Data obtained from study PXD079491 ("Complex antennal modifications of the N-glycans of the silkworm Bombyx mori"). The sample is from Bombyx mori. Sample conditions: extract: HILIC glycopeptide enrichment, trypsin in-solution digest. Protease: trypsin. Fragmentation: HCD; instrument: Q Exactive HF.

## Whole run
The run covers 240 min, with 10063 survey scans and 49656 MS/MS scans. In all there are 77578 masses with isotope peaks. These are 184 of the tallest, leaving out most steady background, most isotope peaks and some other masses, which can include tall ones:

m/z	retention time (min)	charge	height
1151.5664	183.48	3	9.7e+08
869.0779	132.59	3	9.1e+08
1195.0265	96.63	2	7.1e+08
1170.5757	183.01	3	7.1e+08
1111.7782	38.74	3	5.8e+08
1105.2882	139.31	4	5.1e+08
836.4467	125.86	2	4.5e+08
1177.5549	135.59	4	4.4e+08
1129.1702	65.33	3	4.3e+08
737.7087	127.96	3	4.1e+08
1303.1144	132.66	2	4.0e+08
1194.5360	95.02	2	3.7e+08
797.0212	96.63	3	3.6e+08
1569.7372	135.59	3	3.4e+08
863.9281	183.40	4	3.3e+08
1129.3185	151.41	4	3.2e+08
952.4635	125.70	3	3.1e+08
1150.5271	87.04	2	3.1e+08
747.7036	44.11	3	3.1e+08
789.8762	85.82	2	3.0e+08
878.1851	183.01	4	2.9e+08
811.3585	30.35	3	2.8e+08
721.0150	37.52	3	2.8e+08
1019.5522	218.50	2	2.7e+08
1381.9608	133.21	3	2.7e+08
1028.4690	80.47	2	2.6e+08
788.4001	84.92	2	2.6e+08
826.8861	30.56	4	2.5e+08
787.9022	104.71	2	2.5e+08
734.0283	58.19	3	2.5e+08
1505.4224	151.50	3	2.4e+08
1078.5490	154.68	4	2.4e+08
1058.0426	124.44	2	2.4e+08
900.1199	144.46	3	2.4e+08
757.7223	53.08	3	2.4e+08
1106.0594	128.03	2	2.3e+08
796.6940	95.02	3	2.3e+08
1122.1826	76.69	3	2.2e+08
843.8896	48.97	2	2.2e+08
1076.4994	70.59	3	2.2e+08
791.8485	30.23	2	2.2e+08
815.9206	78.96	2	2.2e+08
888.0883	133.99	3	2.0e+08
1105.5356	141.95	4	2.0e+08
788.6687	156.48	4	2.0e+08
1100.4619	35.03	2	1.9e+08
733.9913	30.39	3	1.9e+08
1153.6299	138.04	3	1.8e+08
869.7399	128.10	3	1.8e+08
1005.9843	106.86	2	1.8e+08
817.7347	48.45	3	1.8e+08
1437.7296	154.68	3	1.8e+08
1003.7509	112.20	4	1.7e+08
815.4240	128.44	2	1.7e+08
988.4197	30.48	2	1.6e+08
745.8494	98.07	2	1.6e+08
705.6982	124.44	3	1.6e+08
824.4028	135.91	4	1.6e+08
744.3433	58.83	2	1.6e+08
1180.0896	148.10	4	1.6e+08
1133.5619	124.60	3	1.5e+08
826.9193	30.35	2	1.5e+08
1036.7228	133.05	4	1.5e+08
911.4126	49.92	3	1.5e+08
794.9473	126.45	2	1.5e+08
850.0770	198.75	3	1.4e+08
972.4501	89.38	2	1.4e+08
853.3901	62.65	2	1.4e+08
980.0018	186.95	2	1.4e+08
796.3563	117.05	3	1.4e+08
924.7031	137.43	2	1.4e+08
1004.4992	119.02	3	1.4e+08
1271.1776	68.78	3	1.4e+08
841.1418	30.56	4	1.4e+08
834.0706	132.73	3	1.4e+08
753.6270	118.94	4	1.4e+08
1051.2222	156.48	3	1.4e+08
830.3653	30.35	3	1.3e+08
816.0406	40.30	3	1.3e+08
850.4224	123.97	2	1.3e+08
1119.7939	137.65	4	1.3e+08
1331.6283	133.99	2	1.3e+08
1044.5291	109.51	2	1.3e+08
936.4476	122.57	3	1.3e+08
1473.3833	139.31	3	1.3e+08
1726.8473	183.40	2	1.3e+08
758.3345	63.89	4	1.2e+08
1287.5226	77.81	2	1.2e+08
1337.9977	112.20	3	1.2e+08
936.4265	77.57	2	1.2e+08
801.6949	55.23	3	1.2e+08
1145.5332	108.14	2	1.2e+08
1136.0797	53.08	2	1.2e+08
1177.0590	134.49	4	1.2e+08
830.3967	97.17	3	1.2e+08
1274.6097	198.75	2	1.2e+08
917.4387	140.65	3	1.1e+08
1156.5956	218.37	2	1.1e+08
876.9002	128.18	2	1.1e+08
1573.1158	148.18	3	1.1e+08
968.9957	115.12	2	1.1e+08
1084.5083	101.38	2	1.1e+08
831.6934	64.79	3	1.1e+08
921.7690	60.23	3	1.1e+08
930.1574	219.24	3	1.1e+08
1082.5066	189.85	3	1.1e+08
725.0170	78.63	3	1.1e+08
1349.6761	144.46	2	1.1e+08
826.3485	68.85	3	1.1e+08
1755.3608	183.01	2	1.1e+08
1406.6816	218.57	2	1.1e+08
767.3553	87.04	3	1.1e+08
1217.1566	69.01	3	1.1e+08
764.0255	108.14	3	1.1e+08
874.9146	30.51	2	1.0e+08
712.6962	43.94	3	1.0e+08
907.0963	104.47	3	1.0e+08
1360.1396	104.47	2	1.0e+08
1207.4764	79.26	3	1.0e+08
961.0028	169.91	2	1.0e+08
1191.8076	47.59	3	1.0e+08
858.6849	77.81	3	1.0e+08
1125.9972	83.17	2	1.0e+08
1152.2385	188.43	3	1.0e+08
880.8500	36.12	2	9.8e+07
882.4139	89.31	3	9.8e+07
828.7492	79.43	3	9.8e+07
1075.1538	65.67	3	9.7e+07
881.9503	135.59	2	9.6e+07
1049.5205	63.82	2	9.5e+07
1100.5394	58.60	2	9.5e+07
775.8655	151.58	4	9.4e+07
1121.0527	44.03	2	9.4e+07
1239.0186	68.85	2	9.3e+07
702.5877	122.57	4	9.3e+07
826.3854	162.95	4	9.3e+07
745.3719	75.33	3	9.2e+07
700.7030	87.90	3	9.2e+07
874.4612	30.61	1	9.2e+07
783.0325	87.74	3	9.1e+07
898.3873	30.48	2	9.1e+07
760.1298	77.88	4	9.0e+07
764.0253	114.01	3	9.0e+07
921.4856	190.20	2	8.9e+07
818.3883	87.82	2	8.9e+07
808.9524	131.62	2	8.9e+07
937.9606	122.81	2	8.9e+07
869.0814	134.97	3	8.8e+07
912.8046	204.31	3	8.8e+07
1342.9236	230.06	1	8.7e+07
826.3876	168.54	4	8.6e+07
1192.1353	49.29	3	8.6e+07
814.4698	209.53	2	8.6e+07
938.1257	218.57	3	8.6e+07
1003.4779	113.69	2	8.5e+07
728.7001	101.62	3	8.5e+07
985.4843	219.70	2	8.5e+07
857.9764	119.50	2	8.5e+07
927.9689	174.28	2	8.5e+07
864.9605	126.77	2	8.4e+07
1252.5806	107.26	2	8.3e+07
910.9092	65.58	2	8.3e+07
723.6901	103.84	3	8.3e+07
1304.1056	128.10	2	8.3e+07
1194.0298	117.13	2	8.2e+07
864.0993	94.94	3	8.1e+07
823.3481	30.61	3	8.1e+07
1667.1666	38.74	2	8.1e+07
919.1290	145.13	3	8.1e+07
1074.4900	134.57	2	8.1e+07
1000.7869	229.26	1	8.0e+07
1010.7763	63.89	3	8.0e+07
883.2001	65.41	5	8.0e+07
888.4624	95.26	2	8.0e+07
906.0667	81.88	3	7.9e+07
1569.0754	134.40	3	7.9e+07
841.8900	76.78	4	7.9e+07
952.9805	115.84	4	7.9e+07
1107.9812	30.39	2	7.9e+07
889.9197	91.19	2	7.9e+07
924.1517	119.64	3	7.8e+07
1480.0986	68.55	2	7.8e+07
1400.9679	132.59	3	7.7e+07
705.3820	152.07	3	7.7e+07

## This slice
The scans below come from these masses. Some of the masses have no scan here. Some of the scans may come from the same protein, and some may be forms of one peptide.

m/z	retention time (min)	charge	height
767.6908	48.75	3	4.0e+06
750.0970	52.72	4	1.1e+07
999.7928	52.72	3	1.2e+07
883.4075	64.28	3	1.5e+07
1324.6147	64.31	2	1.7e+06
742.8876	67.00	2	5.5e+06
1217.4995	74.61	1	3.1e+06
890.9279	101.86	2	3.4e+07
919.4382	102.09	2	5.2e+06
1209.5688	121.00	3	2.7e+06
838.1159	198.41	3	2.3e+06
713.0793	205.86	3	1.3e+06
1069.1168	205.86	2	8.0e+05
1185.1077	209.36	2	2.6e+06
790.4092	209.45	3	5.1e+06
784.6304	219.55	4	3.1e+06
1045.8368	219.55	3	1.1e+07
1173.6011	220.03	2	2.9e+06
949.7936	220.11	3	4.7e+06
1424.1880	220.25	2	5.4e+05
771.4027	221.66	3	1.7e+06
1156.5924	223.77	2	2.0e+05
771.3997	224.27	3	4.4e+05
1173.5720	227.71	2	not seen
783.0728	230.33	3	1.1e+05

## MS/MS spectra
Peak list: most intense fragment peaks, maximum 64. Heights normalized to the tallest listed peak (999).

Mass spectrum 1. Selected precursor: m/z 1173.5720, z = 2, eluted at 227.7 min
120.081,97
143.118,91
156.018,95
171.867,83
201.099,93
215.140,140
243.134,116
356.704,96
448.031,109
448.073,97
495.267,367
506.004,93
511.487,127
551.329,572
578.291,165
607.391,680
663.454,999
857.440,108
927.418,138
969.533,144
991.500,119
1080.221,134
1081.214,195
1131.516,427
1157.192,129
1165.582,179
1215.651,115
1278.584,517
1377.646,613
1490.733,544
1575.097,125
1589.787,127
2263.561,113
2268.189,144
ID: ELIDANTVIVFGFFSDQSSTR - 90%
Interpreted peaks:
imm F 120.081
a2 215.140
b2 243.134
y5 578.291
y8 927.418
b9 969.533
y10 1131.516
b11 1215.651
y11 1278.584
y12 1377.646
y13 1490.733
y14 1589.787

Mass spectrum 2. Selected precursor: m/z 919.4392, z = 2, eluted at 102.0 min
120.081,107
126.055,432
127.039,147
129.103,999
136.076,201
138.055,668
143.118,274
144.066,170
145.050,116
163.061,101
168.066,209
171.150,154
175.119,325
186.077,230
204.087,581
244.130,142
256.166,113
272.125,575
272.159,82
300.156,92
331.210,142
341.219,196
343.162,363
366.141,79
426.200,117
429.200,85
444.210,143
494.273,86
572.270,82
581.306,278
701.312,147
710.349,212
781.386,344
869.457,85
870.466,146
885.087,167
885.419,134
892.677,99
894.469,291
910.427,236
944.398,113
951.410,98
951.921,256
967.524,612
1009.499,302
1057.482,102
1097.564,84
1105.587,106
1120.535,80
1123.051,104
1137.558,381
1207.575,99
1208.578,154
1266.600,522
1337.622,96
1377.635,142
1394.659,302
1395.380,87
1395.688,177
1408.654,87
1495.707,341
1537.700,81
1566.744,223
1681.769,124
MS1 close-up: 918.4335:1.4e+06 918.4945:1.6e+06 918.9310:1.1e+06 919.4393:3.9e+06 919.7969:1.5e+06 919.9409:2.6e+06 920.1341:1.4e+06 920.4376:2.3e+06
ID: [Carbamidomethyl]-VDATQEQDLAESYGVR - 85%
Interpreted peaks:
a1 129.103
imm Y 136.076
y1 175.119
a2 244.130
b2 272.125
internal-DLA 300.156
y3 331.210
b3 343.162
b4-H2O 426.200
internal-DLAE 429.200
b4 444.210
y4 494.273
b5 572.270
y5 581.306
b6 701.312
y6 710.349
y7 781.386
y8 894.469
precursor-H2O²⁺ 910.427
b8 944.398
y9 1009.499
b9 1057.482
y10-NH3 1120.535
y10 1137.558
y11 1266.600
y12-NH3 1377.635
y12 1394.659
y13 1495.707
y14 1566.744
y15 1681.769

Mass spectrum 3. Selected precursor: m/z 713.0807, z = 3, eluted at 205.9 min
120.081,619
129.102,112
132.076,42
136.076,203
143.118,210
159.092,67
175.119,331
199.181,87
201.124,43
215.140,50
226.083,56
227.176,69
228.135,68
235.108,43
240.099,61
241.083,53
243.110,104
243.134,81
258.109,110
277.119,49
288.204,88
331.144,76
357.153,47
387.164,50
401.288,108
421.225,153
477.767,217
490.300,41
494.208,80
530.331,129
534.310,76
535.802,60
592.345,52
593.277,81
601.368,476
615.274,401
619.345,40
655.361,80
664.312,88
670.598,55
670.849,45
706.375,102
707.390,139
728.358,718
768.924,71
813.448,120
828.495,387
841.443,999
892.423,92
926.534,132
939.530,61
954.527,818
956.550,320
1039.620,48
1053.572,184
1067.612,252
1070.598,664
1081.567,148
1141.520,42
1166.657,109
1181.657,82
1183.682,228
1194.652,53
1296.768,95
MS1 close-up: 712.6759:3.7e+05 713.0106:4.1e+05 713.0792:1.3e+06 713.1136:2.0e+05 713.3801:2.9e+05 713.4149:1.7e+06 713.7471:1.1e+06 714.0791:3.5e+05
ID: RDDIDIILINQNIAELIR - 99%
Interpreted peaks:
y1 175.119
internal-II-CO 199.181
internal-EL-CO 215.140
internal-II 227.176
internal-IN 228.135
internal-NQ 243.110
internal-EL 243.134
y2 288.204
internal-NQN 357.153
b3 387.164
y3 401.288
b7²⁺ 421.225
b8²⁺ 477.767
y4 530.331
b9²⁺ 534.310
y9²⁺ 535.802
y10²⁺ 592.345
y5 601.368
b5 615.274
b11²⁺ 655.361
precursor-NH3³⁺ 707.390
b6 728.358
b13²⁺ 768.924
a7 813.448
y7 828.495
b7 841.443
a8 926.534
y8-NH3 939.530
b8 954.527
y8 956.550
a9 1039.620
y9-NH3 1053.572
b9 1067.612
y9 1070.598
y10-NH3 1166.657
b10 1181.657
y10 1183.682
y11 1296.768

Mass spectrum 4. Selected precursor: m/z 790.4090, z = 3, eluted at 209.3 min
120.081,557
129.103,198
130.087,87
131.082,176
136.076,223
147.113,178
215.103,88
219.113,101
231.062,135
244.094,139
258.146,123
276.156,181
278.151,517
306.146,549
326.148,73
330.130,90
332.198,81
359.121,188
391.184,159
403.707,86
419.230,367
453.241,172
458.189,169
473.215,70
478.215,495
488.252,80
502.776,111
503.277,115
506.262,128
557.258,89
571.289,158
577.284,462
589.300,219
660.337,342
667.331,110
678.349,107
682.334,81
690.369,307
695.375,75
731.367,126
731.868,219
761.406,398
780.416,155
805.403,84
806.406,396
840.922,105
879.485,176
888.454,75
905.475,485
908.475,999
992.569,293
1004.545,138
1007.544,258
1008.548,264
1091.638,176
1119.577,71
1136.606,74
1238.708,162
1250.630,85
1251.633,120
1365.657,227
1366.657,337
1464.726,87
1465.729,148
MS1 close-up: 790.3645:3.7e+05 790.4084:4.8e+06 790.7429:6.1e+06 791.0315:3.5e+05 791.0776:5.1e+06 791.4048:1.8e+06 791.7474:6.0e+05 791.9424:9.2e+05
ID: [Carbamidomethyl]-TFLSTAQVVDDQVFAIVSDEK - 35%
Interpreted peaks:
imm F 120.081
y1-H2O 129.103
y1-NH3 130.087
a1 131.082
y1 147.113
internal-VD 215.103
internal-FA 219.113
internal-DD 231.062
internal-DQ 244.094
y2-H2O 258.146
y2 276.156
a2 278.151
b2 306.146
internal-VDD 330.130
internal-FAI 332.198
internal-DDQ 359.121
y3 391.184
b3 419.230
internal-VDDQ 458.189
y4 478.215
b4-H2O 488.252
b4 506.262
y5 577.284
b5-H2O 589.300
b6-H2O 660.337
b6 678.349
y6 690.369
y7 761.406
b7 806.406
b8-NH3 888.454
b8 905.475
y8 908.475
b9 1004.545
y9 1007.544
y9 iso1 1008.548
b10 1119.577
y11 1250.630
y11 iso1 1251.633
y12 1365.657
y12 iso1 1366.657
y13 1464.726
y13 iso1 1465.729

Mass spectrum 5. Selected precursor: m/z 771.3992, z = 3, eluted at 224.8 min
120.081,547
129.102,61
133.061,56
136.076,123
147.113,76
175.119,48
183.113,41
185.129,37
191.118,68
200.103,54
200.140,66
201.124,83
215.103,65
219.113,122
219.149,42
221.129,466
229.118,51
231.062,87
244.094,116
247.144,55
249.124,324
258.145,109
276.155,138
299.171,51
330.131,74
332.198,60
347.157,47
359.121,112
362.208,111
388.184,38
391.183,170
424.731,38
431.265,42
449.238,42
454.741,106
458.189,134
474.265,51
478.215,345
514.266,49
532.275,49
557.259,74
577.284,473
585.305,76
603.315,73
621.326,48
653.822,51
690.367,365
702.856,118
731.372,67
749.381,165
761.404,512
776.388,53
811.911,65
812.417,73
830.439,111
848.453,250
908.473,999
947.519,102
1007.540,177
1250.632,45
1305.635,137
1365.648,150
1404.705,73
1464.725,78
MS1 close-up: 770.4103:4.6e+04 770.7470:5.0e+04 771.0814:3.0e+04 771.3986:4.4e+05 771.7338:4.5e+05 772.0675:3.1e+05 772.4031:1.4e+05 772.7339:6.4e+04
ID: TFLSTAQVVDDQVFAIVSDEK - 99%
Interpreted peaks:
imm F 120.081
y1-H2O 129.102
y1 147.113
internal-LS-H2O 183.113
internal-AI 185.129
internal-FA-CO 191.118
internal-AQ 200.103
internal-LS 201.124
internal-VD 215.103
internal-FA 219.113
internal-VF-CO 219.149
a2 221.129
internal-DD 231.062
internal-DQ 244.094
internal-VF 247.144
b2 249.124
y2-H2O 258.145
y2 276.155
internal-AQV 299.171
internal-VDD 330.131
internal-FAI 332.198
internal-DDQ 359.121
b3 362.208
internal-STAQ 388.184
y3 391.183
internal-VFAI 431.265
b4 449.238
y8²⁺ 454.741
internal-VDDQ 458.189
y4 478.215
b5-H2O 532.275
y5 577.284
b6-H2O 603.315
b6 621.326
y6 690.367
b7-H2O 731.372
b7 749.381
y7 761.404
b8-H2O 830.439
b8 848.453
y8 908.473
b9 947.519
y9 1007.540
y11 1250.632
b12 1305.635
y12 1365.648
b13 1404.705
y13 1464.725

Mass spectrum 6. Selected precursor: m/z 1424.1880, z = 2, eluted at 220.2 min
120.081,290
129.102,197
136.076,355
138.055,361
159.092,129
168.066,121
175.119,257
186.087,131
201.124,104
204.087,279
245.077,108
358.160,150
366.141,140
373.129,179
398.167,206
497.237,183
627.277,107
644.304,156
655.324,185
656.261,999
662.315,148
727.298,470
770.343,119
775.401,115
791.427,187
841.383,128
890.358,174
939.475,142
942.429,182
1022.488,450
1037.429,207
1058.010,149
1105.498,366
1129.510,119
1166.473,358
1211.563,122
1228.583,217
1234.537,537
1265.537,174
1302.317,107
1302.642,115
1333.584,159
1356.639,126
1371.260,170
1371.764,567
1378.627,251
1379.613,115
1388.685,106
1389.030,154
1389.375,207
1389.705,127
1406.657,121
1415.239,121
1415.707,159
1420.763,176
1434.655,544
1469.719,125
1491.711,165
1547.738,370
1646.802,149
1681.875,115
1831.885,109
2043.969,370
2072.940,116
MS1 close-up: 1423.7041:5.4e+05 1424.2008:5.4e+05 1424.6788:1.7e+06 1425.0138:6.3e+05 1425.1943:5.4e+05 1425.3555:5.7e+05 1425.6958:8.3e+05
ID: ANFETVISTTEYILVEFYAPWC[Carbamidomethyl]GH - 99%
Interpreted peaks:
imm F 120.081
imm Y 136.076
imm W 159.092
b2 186.087
y3 373.129
b6-H2O 644.304
y5 656.261
b6 662.315
y6 727.298
b7 775.401
y7 890.358
y8 1037.429
y9 1166.473
y10 1265.537
b12 1356.639
y11 1378.627
b13 1469.719
y12 1491.711
b15 1681.875
y17 2072.940

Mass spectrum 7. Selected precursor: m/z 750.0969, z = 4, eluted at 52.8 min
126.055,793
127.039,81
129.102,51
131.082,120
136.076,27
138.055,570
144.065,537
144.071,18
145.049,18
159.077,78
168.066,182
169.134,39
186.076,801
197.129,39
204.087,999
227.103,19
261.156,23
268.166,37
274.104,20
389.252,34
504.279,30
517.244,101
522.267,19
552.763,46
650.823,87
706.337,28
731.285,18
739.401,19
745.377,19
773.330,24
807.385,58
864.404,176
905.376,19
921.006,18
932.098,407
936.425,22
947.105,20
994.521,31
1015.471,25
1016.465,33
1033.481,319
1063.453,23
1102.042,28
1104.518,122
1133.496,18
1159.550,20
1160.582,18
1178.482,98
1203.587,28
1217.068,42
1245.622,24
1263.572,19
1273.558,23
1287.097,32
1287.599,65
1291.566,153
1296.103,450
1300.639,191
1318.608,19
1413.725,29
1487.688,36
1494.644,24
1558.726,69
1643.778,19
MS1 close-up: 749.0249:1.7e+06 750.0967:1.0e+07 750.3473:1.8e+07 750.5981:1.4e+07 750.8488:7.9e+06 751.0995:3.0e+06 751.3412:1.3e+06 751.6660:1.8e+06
ID: SADDSATTAKDDIPVAPETSDDKNK and O-linked sugar of composition HexNAc2 (+406.159 Da), position not fixed by the fragments - 90%
Interpreted peaks:
y1-H2O 129.102
y2²⁺ 131.082
oxonium HexNAc fragment 138.055
oxonium HexNAc fragment 144.065
b2 159.077
oxonium HexNAc-2H2O 168.066
internal-PV-CO 169.134
oxonium HexNAc-H2O 186.076
internal-PV 197.129
oxonium HexNAc 204.087
internal-PE 227.103
y2 261.156
internal-PVA 268.166
b3 274.104
y3 389.252
y4 504.279
y9²⁺ 517.244
y10²⁺ 552.763
y12²⁺ 650.823
y6 706.337
b8-H2O 731.285
y7 807.385
Y0³⁺ 864.404
Y1³⁺ 932.098
y8 936.425
y9-H2O 1015.471
y9 1033.481
b11 1063.453
y21²⁺ 1102.042
y10 1104.518
y22²⁺ 1159.550
b12 1178.482
y11 1203.587
y23²⁺ 1217.068
a13 1263.572
b13-H2O 1273.558
b13 1291.566
Y0²⁺ 1296.103
y12 1300.639
y13 1413.725
b15 1487.688
b16 1558.726
y15 1643.778

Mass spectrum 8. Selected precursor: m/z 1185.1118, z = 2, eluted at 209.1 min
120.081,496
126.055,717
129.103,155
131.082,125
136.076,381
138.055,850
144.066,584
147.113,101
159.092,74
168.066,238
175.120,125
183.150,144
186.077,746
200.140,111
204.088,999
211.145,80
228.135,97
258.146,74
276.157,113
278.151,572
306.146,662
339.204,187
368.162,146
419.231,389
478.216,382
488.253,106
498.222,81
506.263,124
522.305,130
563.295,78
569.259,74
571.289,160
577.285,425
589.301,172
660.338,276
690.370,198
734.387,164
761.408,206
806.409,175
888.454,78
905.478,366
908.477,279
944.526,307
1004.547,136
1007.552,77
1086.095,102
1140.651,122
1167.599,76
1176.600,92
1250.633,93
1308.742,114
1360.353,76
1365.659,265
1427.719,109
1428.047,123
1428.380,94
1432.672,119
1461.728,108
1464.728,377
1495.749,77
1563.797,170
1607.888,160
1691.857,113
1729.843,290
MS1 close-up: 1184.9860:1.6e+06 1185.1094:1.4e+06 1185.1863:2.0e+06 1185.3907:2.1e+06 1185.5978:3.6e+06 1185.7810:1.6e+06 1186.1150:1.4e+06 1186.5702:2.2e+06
Compared with scan 5, this peptide measures about 57.03 Da heavier. Recurring here: that scan's y5, y6, y7, y8, y9, y11, y12 and y13. Shifted by that mass: that scan's b3 to 419.231, b4 to 506.263, b7 to 806.409, b8 to 905.478, b9 to 1004.547.
ID: [Carbamidomethyl]-TFLSTAQVVDDQVFAIVSDEK - 55%
Interpreted peaks:
imm F 120.081
y1-H2O 129.103
a1 131.082
y1 147.113
internal-QV-CO 200.140
internal-QV 228.135
y2-H2O 258.146
y2 276.157
a2 278.151
b2 306.146
b3 419.231
y4 478.216
b4-H2O 488.253
b4 506.263
y5 577.285
b5-H2O 589.301
b6-H2O 660.338
y6 690.370
y7 761.408
b7 806.409
b8-NH3 888.454
b8 905.478
y8 908.477
b9 1004.547
y9 1007.552
precursor-NH3²⁺ 1176.600
y11 1250.633
y12 1365.659
b13 1461.728
y13 1464.728
y14 1563.797
y15 1691.857

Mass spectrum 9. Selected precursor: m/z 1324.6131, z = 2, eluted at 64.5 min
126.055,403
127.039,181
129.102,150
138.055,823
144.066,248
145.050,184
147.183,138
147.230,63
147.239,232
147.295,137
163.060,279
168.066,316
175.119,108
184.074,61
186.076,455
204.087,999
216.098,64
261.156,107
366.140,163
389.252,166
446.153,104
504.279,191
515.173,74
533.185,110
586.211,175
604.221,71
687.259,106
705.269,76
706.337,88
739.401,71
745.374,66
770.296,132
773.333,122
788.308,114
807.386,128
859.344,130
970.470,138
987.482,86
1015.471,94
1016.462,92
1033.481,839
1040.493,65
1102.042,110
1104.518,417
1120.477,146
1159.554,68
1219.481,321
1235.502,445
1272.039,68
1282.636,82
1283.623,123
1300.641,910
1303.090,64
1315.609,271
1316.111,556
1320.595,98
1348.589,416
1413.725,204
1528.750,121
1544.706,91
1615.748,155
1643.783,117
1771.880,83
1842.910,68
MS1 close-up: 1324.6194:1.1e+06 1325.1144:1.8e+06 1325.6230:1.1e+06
ID: [Carbamidomethyl]-SADDSATTAKDDIPVAPETSDDKNK - 50%
Interpreted peaks:
y1-H2O 129.102
b2 216.098
y2 261.156
y3 389.252
b4 446.153
y4 504.279
b5-H2O 515.173
b5 533.185
b6-H2O 586.211
b6 604.221
b7-H2O 687.259
b7 705.269
y6 706.337
b8-H2O 788.308
y7 807.386
b9-H2O 859.344
b20²⁺ 1015.471
y9-NH3 1016.462
y9 1033.481
y21²⁺ 1102.042
y10 1104.518
b11 1120.477
y22²⁺ 1159.554
b12 1235.502
y12-H2O 1282.636
y12-NH3 1283.623
y12 1300.641
precursor-H2O²⁺ 1315.609
precursor-NH3²⁺ 1316.111
a13 1320.595
b13 1348.589
y13 1413.725
y14 1528.750
b15 1544.706
b16 1615.748
y15 1643.783
y16 1771.880
y17 1842.910

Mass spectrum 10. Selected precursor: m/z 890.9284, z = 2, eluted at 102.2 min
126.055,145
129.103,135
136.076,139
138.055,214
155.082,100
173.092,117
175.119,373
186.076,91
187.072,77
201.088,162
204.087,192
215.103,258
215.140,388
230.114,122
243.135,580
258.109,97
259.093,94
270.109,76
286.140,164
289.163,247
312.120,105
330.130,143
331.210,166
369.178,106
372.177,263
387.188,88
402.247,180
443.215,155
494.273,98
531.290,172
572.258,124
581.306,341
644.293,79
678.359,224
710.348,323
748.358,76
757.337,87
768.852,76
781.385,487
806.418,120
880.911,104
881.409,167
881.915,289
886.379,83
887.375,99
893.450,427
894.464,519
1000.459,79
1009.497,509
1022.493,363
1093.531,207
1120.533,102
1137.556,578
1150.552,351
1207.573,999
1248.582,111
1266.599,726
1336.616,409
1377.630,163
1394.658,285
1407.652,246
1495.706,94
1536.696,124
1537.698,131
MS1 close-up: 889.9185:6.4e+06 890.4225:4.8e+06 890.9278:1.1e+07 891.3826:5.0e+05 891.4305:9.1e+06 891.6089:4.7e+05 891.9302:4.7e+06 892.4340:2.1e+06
Compared with scan 2, the neutral mass is about 57.02 Da lighter. Recurring here: that scan's y6, y7, y8, y9, y10, y11, y12 and y13. Shifted by that mass: scan 2's b2 to 215.103, b3 to 286.140, b4 to 387.188, b6 to 644.293, b8 to 887.375.
ID: VDATQEQDLAESYGVR - 99%
Interpreted peaks:
imm Y 136.076
internal-AT-H2O 155.082
internal-AT 173.092
y1 175.119
internal-DA 187.072
internal-AE 201.088
b2 215.103
internal-TQ 230.114
internal-QE 258.109
b3 286.140
y3 331.210
b4-H2O 369.178
b4 387.188
y4 494.273
y5 581.306
b6 644.293
y6 710.348
y13²⁺ 748.358
y7 781.385
precursor-H2O²⁺ 881.915
b8 887.375
y8 894.464
b9 1000.459
y9 1009.497
y10-NH3 1120.533
y10 1137.556
y11-H2O 1248.582
y11 1266.599
y12-NH3 1377.630
y12 1394.658
y13 1495.706
Probable co-eluting peptide: LEEAEGGAESQFEINR/2 at m/z 889.92, with b2 243.135, y2 289.163, b3 372.177, y3 402.247, b4 443.215, y4 531.290, b5 572.258, y5 678.359, b8 757.337, y6 806.418, b9 886.379, y7 893.450, y8 1022.493, y9 1093.531, y10 1150.552, y11 1207.573, y12 1336.616, y13 1407.652, y14 1536.696

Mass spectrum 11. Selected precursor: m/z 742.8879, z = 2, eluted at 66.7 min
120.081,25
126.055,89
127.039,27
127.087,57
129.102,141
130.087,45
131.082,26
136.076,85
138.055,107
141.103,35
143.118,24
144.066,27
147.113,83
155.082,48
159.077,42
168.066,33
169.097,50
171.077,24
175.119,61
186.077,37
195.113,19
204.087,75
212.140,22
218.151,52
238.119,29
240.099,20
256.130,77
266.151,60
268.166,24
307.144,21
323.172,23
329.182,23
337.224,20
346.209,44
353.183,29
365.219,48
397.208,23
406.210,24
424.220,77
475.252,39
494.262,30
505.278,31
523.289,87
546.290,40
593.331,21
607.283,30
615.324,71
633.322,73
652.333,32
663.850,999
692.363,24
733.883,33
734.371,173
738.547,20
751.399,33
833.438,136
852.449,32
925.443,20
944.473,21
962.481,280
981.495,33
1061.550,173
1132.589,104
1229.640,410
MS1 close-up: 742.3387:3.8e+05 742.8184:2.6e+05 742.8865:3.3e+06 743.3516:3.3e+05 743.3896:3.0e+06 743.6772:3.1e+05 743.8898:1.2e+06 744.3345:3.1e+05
ID: TGPPAVEVTSAEQAK - 99%
Interpreted peaks:
internal-GP-CO 127.087
y1-H2O 129.102
y1-NH3 130.087
a2 131.082
internal-PA-CO 141.103
y1 147.113
internal-GP 155.082
b2 159.077
internal-PA 169.097
internal-PP 195.113
y2 218.151
b3-H2O 238.119
b3 256.130
internal-PPA 266.151
internal-PAV 268.166
internal-GPPA 323.172
y3-NH3 329.182
y3 346.209
b4 353.183
internal-PPAV 365.219
internal-PAVE 397.208
b5-H2O 406.210
b5 424.220
y4 475.252
internal-PPAVE 494.262
b6-H2O 505.278
b6 523.289
y5 546.290
internal-PPAVEV 593.331
y12²⁺ 615.324
y6 633.322
b7 652.333
y13²⁺ 663.850
y14²⁺ 692.363
precursor-H2O²⁺ 733.883
y7 734.371
b8 751.399
y8 833.438
b9 852.449
y9-H2O 944.473
y9 962.481
y10 1061.550
y11 1132.589
y12 1229.640

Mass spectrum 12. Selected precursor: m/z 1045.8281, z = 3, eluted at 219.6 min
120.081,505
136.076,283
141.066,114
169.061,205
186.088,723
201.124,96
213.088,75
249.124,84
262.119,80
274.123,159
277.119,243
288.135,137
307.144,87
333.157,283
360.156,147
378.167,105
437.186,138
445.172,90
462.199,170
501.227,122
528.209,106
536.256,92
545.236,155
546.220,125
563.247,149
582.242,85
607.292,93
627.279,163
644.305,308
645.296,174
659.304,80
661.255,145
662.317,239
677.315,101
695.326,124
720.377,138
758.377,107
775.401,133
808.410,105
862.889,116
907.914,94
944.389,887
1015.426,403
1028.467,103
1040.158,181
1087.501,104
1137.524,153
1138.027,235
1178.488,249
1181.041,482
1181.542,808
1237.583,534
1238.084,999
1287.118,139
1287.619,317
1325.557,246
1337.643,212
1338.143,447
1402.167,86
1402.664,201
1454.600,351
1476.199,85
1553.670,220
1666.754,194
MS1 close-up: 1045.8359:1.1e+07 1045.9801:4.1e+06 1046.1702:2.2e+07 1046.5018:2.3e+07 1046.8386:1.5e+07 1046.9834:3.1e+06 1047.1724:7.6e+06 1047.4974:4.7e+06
Against scan 6, the neutral mass is about 288.10 Da heavier. Shared peaks include that scan's b2, b6 and b7. Moved by the same mass: that scan's y8 to 1325.557 (y10 here), y9 to 1454.600 (y11 here), y10 to 1553.670 (y12 here), y11 to 1666.754 (y13 here).
ID: ANFETVISTTEYILVEFYAPWC[Carbamidomethyl]GHC[Carbamidomethyl]K - 99%
Interpreted peaks:
imm F 120.081
imm Y 136.076
b2-NH3 169.061
b2 186.088
internal-TV 201.124
internal-FE-CO 249.124
internal-NF 262.119
internal-FE 277.119
y2 307.144
b3 333.157
internal-FET-H2O 360.156
internal-FET 378.167
b4-NH3 445.172
b4 462.199
y4 501.227
b5-H2O 545.236
b5-NH3 546.220
b5 563.247
b6-H2O 644.305
b6-NH3 645.296
y5 661.255
b6 662.317
b7-NH3 758.377
b7 775.401
y7 944.389
y8 1015.426
precursor-NH3³⁺ 1040.158
y18²⁺ 1137.524
y18²⁺ iso1 1138.027
y9 1178.488
y19²⁺ 1181.041
y19²⁺ iso1 1181.542
y20²⁺ 1237.583
y20²⁺ iso1 1238.084
y21²⁺ 1287.118
y21²⁺ iso1 1287.619
y10 1325.557
y22²⁺ 1337.643
y22²⁺ iso1 1338.143
y23²⁺ 1402.167
y23²⁺ iso1 1402.664
y11 1454.600
y12 1553.670
y13 1666.754

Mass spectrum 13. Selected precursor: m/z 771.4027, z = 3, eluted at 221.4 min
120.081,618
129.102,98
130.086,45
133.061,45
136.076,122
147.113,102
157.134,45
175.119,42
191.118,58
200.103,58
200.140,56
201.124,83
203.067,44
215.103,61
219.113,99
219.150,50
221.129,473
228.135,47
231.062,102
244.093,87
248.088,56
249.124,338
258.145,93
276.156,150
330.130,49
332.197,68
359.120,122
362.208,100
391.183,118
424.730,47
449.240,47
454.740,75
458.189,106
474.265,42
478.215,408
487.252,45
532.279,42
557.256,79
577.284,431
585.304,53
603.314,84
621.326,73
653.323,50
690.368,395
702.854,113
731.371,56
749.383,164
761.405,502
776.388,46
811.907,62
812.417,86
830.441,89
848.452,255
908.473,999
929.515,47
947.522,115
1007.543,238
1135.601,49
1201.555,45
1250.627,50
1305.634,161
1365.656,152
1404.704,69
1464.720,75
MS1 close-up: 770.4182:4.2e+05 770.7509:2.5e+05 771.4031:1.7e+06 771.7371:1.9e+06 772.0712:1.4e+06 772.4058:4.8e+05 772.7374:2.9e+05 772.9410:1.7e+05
The same precursor as scan 5, but 3 min earlier. Shared peaks include that scan's y6, y7, y8, y8²⁺, y9, y11, y12 and y13.
ID: TFLSTAQVVDDQVFAIVSDEK - 99%
Interpreted peaks:
imm F 120.081
y1-H2O 129.102
y1-NH3 130.086
y1 147.113
internal-FA-CO 191.118
internal-AQ 200.103
internal-QV-CO 200.140
internal-LS 201.124
internal-SD 203.067
internal-VD 215.103
internal-FA 219.113
a2 221.129
internal-QV 228.135
internal-DD 231.062
internal-DQ 244.093
b2 249.124
y2-H2O 258.145
y2 276.156
internal-VDD 330.130
internal-FAI 332.197
internal-DDQ 359.120
b3 362.208
y3 391.183
b4 449.240
y8²⁺ 454.740
internal-VDDQ 458.189
y4 478.215
b5-H2O 532.279
y5 577.284
b6-H2O 603.314
b6 621.326
y6 690.368
b7-H2O 731.371
b7 749.383
y7 761.405
b8-H2O 830.441
b8 848.452
y8 908.473
b9-H2O 929.515
b9 947.522
y9 1007.543
y10 1135.601
y11 1250.627
b12 1305.634
y12 1365.656
b13 1404.704
y13 1464.720

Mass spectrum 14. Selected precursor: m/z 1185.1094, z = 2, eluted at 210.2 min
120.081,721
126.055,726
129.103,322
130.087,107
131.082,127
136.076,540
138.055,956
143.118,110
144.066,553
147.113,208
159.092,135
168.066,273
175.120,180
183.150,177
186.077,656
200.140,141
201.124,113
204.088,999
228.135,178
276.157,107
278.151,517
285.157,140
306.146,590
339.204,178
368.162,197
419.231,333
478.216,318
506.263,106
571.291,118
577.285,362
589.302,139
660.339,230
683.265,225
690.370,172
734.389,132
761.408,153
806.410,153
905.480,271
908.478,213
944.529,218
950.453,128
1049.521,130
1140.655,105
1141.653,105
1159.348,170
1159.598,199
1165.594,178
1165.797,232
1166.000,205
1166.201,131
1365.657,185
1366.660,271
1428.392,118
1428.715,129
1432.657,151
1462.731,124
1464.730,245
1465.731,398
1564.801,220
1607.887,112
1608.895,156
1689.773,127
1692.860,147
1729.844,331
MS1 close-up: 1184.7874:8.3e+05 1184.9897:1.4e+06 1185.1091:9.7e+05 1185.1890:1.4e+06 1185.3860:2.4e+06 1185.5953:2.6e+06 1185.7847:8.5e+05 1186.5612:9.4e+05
Relative to scan 13, the neutral mass is about 57.02 Da heavier. Recurring here: that scan's y2, y4, y5, y6, y7, y8, y12 and y13. Shifted by that mass: that scan's b2 to 306.146, b3 to 419.231, b4 to 506.263, b7 to 806.410, b8 to 905.480.
ID: [Carbamidomethyl]-TFLSTAQVVDDQVFAIVSDEK - 70%
Interpreted peaks:
imm F 120.081
y1-H2O 129.103
y1-NH3 130.087
a1 131.082
y1 147.113
y2 276.157
a2 278.151
b2 306.146
b3 419.231
y4 478.216
b4 506.263
y5 577.285
b5-H2O 589.302
b6-H2O 660.339
y6 690.370
y7 761.408
b7 806.410
b8 905.480
y8 908.478
y12 1365.657
y12 iso1 1366.660
y13 1464.730
y13 iso1 1465.731

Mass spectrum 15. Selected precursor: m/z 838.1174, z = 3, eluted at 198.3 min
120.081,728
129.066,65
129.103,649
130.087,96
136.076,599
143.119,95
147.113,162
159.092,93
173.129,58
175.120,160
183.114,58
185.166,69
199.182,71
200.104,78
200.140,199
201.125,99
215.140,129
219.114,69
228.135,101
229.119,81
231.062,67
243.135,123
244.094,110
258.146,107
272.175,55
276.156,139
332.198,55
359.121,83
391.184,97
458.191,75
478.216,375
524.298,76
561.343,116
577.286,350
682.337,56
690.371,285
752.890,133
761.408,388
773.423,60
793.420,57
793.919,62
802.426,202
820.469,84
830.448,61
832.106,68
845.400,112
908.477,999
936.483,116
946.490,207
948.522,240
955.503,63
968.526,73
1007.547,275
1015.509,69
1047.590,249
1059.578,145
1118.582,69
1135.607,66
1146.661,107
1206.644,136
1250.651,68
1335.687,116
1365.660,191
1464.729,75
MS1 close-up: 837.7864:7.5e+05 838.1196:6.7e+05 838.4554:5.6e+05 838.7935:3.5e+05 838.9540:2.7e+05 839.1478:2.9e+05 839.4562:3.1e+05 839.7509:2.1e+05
ID: AKTFLSTAQVVDDQVFAIVSDEK at M+1 - 99%
Interpreted peaks:
imm F 120.081
y1-H2O 129.103
y1-NH3 130.087
y1 147.113
internal-LS-CO 173.129
b2-NH3 183.114
internal-AQ 200.104
b2 200.140
internal-LS 201.125
internal-FA 219.114
internal-QV 228.135
internal-DD 231.062
internal-DQ 244.094
y2-H2O 258.146
y2 276.156
internal-FAI 332.198
internal-DDQ 359.121
y3 391.184
internal-VDDQ 458.191
y4 478.216
b10²⁺ 524.298
b5 561.343
y5 577.286
y6 690.371
b14²⁺ 752.890
y7 761.408
b15-H2O²⁺ 793.420
b15-H2O²⁺ iso1 793.919
b15²⁺ 802.426
b8 820.469
precursor-NH3³⁺ 832.106
y8 908.477
b9 948.522
y9 1007.547
b10 1047.590
b21²⁺ 1118.582
y10 1135.607
b11 1146.661
y12 1365.660
y13 1464.729

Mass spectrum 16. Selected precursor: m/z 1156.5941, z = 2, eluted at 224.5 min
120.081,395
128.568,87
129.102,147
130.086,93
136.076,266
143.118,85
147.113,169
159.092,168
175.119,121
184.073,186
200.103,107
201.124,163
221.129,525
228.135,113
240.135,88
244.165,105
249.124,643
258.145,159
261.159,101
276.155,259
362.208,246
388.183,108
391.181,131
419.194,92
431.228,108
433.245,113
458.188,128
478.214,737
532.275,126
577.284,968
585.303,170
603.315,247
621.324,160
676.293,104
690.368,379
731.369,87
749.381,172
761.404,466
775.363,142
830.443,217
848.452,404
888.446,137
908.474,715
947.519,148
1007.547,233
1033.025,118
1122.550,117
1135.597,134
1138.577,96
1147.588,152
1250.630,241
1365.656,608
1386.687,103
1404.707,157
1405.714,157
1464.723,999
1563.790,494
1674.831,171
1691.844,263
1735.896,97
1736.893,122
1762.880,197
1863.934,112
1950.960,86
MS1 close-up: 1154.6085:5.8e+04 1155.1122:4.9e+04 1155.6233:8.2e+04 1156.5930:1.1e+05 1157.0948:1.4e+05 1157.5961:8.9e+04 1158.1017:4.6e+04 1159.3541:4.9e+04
Same neutral mass as scan 5, at another charge and at about the same time. Shared peaks include that scan's y5, y6, y7, y8, y9, y11, y12 and y13.
ID: TFLSTAQVVDDQVFAIVSDEK - 99%
Interpreted peaks:
imm F 120.081
y1-H2O 129.102
y1-NH3 130.086
y1 147.113
internal-AQ 200.103
internal-LS 201.124
a2 221.129
internal-QV 228.135
b2 249.124
y2-H2O 258.145
internal-FL 261.159
y2 276.155
b3 362.208
internal-STAQ 388.183
y3 391.181
b4-H2O 431.228
internal-VDDQ 458.188
y4 478.214
b5-H2O 532.275
y5 577.284
b6-H2O 603.315
b6 621.324
y6 690.368
b7-H2O 731.369
b7 749.381
y7 761.404
b8-H2O 830.443
b8 848.452
y8 908.474
b9 947.519
y9 1007.547
y10 1135.597
precursor-H2O²⁺ 1147.588
y11 1250.630
y12 1365.656
b13-H2O 1386.687
b13 1404.707
b13 iso1 1405.714
y13 1464.723
y14 1563.790
y15-NH3 1674.831
y15 1691.844
b16 1735.896
b16 iso1 1736.893
y16 1762.880
y17 1863.934
y18 1950.960

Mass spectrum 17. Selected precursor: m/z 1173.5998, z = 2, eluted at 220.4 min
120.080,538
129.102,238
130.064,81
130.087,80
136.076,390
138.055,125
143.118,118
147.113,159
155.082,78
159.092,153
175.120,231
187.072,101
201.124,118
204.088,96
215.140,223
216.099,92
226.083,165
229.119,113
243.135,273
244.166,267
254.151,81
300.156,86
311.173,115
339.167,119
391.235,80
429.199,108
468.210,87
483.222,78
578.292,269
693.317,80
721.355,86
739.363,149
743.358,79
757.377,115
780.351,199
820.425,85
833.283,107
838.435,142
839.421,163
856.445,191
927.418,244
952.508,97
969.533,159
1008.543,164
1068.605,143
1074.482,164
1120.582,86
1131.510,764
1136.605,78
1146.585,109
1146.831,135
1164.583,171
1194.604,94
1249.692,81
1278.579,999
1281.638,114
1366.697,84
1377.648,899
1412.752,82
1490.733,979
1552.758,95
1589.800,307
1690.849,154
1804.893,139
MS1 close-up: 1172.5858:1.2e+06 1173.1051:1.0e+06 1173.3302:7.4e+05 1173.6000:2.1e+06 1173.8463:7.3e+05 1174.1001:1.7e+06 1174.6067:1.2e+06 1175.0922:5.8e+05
Same precursor as scan 1, but 7 min earlier. The peaks in common include that scan's b9, y5, y8, y10, y11, y12, y13 and y14.
ID: ELIDANTVIVFGFFSDQSSTR - 99%
Interpreted peaks:
imm F 120.080
y1 175.120
internal-DA 187.072
internal-TV 201.124
a2 215.140
internal-NT 216.099
internal-ID 229.119
b2 243.135
internal-IDA 300.156
y5 578.292
y6 693.317
b7-H2O 739.363
b7 757.377
y7 780.351
b8-H2O 838.435
b8-NH3 839.421
b8 856.445
y8 927.418
b9-NH3 952.508
b9 969.533
b10 1068.605
y9 1074.482
y10 1131.510
precursor-H2O²⁺ 1164.583
y11 1278.579
y12 1377.648
y13 1490.733
y14 1589.800
y15 1690.849
y16 1804.893

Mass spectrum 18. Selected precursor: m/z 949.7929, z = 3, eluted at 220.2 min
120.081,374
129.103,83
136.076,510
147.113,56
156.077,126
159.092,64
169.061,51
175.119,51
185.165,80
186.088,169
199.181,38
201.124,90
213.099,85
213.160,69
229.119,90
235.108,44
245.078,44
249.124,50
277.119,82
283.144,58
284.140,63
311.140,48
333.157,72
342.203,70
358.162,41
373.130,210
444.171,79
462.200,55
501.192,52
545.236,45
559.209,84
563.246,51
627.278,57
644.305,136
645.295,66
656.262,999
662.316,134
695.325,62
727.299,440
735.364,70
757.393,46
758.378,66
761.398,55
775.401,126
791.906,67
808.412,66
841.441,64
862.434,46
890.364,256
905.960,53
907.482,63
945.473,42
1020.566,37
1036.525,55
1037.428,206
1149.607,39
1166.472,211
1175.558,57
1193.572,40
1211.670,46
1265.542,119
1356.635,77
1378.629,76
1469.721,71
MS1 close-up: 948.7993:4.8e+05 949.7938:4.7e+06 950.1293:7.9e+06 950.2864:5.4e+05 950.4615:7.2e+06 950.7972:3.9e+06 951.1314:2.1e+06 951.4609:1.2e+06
Same neutral mass as scan 6, in a different charge state and at about the same time. The peaks in common include scan 6's y3, y5, y6, y7, y8, y9, y10 and y11.
ID: ANFETVISTTEYILVEFYAPWC[Carbamidomethyl]GH - 99%
Interpreted peaks:
imm F 120.081
imm Y 136.076
y1 156.077
imm W 159.092
b2-NH3 169.061
internal-VI-CO 185.165
b2 186.088
internal-TV 201.124
y2 213.099
internal-VI 213.160
internal-VE 229.119
internal-YA 235.108
internal-FE-CO 249.124
internal-FE 277.119
internal-FY-CO 283.144
internal-PW 284.140
internal-FY 311.140
b3 333.157
internal-LVE 342.203
y3 373.130
internal-PWC[Carbamidomethyl] 444.171
b4 462.200
internal-PWC[Carbamidomethyl]G 501.192
b5-H2O 545.236
y4 559.209
b5 563.246
b6-H2O 644.305
b6-NH3 645.295
y5 656.262
b6 662.316
y6 727.299
b7-H2O 757.393
b7-NH3 758.378
b7 775.401
b8 862.434
y7 890.364
b9-H2O 945.473
y8 1037.428
y9 1166.472
b11-H2O 1175.558
b11 1193.572
y10 1265.542
b12 1356.635
y11 1378.629
b13 1469.721

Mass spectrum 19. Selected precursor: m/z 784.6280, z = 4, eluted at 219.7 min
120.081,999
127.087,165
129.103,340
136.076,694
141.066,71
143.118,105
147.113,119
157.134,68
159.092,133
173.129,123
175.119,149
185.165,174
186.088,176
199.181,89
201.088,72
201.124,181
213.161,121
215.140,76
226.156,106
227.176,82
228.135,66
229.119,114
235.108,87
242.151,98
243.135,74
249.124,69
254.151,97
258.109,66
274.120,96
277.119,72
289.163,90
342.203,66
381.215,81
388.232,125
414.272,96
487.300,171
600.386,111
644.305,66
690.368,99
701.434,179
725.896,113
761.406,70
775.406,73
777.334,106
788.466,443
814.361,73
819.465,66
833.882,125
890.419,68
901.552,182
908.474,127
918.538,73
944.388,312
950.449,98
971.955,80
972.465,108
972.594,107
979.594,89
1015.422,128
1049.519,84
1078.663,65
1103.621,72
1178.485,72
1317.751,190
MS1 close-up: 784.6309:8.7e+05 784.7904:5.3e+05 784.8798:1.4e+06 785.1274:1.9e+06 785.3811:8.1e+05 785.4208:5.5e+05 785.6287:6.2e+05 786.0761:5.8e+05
Same neutral mass as scan 12, at another charge and at about the same time. Recurring here: scan 12's b2, b7, y7, y8 and y9.
ID: ANFETVISTTEYILVEFYAPWC[Carbamidomethyl]GHC[Carbamidomethyl]K - 90%
Interpreted peaks:
imm F 120.081
y1-H2O 129.103
imm Y 136.076
y1 147.113
imm W 159.092
b2 186.088
internal-LVE 342.203
b6-H2O 644.305
b7 775.406
y12²⁺ 777.334
y13²⁺ 833.882
y14²⁺ 890.419
y7 944.388
y15²⁺ 971.955
y8 1015.422
y9 1178.485

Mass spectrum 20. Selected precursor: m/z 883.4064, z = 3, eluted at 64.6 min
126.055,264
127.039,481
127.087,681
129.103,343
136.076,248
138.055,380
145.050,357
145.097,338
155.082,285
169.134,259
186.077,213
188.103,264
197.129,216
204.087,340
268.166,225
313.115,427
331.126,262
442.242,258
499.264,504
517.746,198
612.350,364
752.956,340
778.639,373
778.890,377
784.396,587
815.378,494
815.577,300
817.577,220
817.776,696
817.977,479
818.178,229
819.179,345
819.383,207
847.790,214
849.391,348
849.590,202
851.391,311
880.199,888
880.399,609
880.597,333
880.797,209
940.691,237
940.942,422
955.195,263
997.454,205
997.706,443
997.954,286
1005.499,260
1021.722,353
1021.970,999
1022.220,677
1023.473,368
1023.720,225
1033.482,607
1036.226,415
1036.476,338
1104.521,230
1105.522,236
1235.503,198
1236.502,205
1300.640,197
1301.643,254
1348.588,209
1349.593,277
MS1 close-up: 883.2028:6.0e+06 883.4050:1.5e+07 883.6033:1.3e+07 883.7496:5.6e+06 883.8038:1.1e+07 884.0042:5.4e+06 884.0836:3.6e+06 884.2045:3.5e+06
ID: [Carbamidomethyl]-SADDSATTAKDDIPVAPETSDDKNK - 20% / SAD[Carbamidomethyl]DSATTAKDDIPVAPETSDDKNK - 10%
The site of the modification is ambiguous.
Interpreted peaks, taking the likeliest candidate:
y1-H2O 129.103
a2 188.103
b3-H2O 313.115
b3 331.126
y9 1033.482
y10 1104.521
y10 iso1 1105.522
b12 1235.503
b12 iso1 1236.502
y12 1300.640
y12 iso1 1301.643
b13 1348.588
b13 iso1 1349.593

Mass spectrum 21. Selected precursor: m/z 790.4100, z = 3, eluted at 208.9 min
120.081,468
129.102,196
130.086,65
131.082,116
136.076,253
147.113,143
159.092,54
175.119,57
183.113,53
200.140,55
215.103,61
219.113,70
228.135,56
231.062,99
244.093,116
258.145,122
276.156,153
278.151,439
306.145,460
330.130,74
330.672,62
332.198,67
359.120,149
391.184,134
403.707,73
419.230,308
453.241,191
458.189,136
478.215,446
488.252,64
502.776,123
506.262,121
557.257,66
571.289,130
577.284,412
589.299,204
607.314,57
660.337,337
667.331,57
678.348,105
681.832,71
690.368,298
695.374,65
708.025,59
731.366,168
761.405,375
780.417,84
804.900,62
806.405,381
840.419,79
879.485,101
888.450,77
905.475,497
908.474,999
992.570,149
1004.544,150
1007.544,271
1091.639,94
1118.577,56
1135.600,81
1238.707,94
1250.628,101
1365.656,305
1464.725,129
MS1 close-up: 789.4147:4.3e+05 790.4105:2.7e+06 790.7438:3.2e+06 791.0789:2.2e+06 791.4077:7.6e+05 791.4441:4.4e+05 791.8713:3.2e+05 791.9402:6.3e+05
ID: unknown

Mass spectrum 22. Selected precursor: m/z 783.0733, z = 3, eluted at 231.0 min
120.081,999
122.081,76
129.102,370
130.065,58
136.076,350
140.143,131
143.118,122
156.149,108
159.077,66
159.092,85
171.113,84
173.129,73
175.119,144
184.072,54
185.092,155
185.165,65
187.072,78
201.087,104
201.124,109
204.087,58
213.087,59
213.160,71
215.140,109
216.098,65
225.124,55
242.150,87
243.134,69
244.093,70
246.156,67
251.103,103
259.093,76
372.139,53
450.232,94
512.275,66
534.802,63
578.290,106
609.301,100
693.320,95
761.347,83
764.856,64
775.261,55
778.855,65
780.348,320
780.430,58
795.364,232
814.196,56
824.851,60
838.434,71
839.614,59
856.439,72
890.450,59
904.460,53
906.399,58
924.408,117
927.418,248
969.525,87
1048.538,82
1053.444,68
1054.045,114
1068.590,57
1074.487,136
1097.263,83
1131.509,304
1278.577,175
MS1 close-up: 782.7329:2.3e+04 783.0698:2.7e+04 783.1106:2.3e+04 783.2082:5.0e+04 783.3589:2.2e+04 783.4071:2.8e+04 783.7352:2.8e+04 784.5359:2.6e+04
ID: ELIDANTVIVFGFFSDQSSTR at M+1 - 99%
Interpreted peaks:
imm F 120.081
internal-DA-CO 159.077
internal-TV-CO 173.129
y1 175.119
internal-VI-CO 185.165
internal-DA 187.072
internal-TV 201.124
internal-VI 213.160
a2 215.140
internal-NT 216.098
b2-H2O 225.124
b2 243.134
internal-DQ 244.093
y4 450.232
y5 578.290
y6 693.320
y7 780.348
b8-H2O 838.434
b8 856.439
y8 927.418
b9 969.525
b10 1068.590
y9 1074.487
y10 1131.509
y11 1278.577

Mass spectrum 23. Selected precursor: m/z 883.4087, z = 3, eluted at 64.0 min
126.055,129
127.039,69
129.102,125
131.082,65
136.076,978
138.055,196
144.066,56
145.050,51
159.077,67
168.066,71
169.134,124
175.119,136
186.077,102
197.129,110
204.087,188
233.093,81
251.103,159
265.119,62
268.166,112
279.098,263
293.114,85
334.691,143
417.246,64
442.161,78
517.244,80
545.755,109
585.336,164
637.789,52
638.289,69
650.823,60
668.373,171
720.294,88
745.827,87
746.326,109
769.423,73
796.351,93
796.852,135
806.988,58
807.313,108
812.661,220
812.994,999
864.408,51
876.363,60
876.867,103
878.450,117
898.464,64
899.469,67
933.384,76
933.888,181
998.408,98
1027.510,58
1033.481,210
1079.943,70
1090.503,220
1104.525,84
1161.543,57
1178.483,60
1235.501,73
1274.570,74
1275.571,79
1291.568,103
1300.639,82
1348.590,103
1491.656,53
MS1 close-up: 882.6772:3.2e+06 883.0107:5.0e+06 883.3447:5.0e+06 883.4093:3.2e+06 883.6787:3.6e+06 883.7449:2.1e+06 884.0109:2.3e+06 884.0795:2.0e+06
ID: SADD[Carbamidomethyl]SATTAKDDIPVAPETSDDKNK - 5% / SADDSATTAKD[Carbamidomethyl]DIPVAPETSDDKNK - 5% / SADDSATTAKDD[Carbamidomethyl]IPVAPETSDDKNK - 5% / SAD[Carbamidomethyl]DSATTAKDDIPVAPETSDDKNK - 5%
The site of the modification is ambiguous.
Interpreted peaks, taking the likeliest candidate:
y1-H2O 129.102
y2²⁺ 131.082
b2 159.077
y9²⁺ 517.244
y12²⁺ 650.823
y9 1033.481
y10 1104.525
b12 1235.501
y12 1300.639
b13 1348.590

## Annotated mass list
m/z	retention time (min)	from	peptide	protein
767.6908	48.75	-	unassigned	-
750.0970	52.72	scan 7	SADDSATTAKDDIPVAPETSDDKNK, carrying O-linked sugar of composition HexNAc2 (+406.159 Da) at an undetermined site	Uncharacterized protein (A0A8R2GCP9)
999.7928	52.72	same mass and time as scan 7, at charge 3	SADDSATTAKDDIPVAPETSDDKNK with O-linked sugar of composition HexNAc2 (+406.159 Da) (unlocalised)	Uncharacterized protein (A0A8R2GCP9)
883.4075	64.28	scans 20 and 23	[Carbamidomethyl]-SADDSATTAKDDIPVAPETSDDKNK (only a guess)	Uncharacterized protein (A0A8R2GCP9), if the peptide is right
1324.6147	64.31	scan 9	[Carbamidomethyl]-SADDSATTAKDDIPVAPETSDDKNK (only a guess)	Uncharacterized protein (A0A8R2GCP9), if the peptide is right
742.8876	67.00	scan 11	TGPPAVEVTSAEQAK	PDI
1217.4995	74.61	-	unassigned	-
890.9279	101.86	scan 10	VDATQEQDLAESYGVR	PDI
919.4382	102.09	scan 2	[Carbamidomethyl]-VDATQEQDLAESYGVR	PDI
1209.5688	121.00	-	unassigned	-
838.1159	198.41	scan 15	AKTFLSTAQVVDDQVFAIVSDEK at M+1	PDI
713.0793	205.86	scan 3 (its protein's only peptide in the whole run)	RDDIDIILINQNIAELIR	V-type proton ATPase subunit F (Q1HPT5) (rests on one peptide)
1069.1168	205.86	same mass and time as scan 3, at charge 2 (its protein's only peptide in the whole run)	RDDIDIILINQNIAELIR	V-type proton ATPase subunit F (Q1HPT5) (rests on one peptide)
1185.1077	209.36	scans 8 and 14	[Carbamidomethyl]-TFLSTAQVVDDQVFAIVSDEK (uncertain)	PDI, if the peptide is right
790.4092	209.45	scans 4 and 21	[Carbamidomethyl]-TFLSTAQVVDDQVFAIVSDEK (only a guess)	PDI, if the peptide is right
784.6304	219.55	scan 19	ANFETVISTTEYILVEFYAPWC[Carbamidomethyl]GHC[Carbamidomethyl]K	PDI
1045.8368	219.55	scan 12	ANFETVISTTEYILVEFYAPWC[Carbamidomethyl]GHC[Carbamidomethyl]K	PDI
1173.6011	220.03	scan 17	ELIDANTVIVFGFFSDQSSTR	PDI
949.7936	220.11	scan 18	ANFETVISTTEYILVEFYAPWC[Carbamidomethyl]GH	PDI
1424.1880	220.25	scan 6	ANFETVISTTEYILVEFYAPWC[Carbamidomethyl]GH	PDI
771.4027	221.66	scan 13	TFLSTAQVVDDQVFAIVSDEK	PDI
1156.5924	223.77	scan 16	TFLSTAQVVDDQVFAIVSDEK	PDI
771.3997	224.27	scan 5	TFLSTAQVVDDQVFAIVSDEK	PDI
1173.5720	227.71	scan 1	ELIDANTVIVFGFFSDQSSTR	PDI
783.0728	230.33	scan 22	ELIDANTVIVFGFFSDQSSTR at M+1	PDI

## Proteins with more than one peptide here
- Scans 1, 2, 5, 6, 10, 11, 12, 13, 15, 16, 17, 18, 19 and 22: 7 peptides of Protein disulfide-isomerase (PDI, Q9GPH2). These scans cover residues 32-57, 82-97 and 130-188 of its 494 residues. Scans 4, 8 and 14 may belong here too.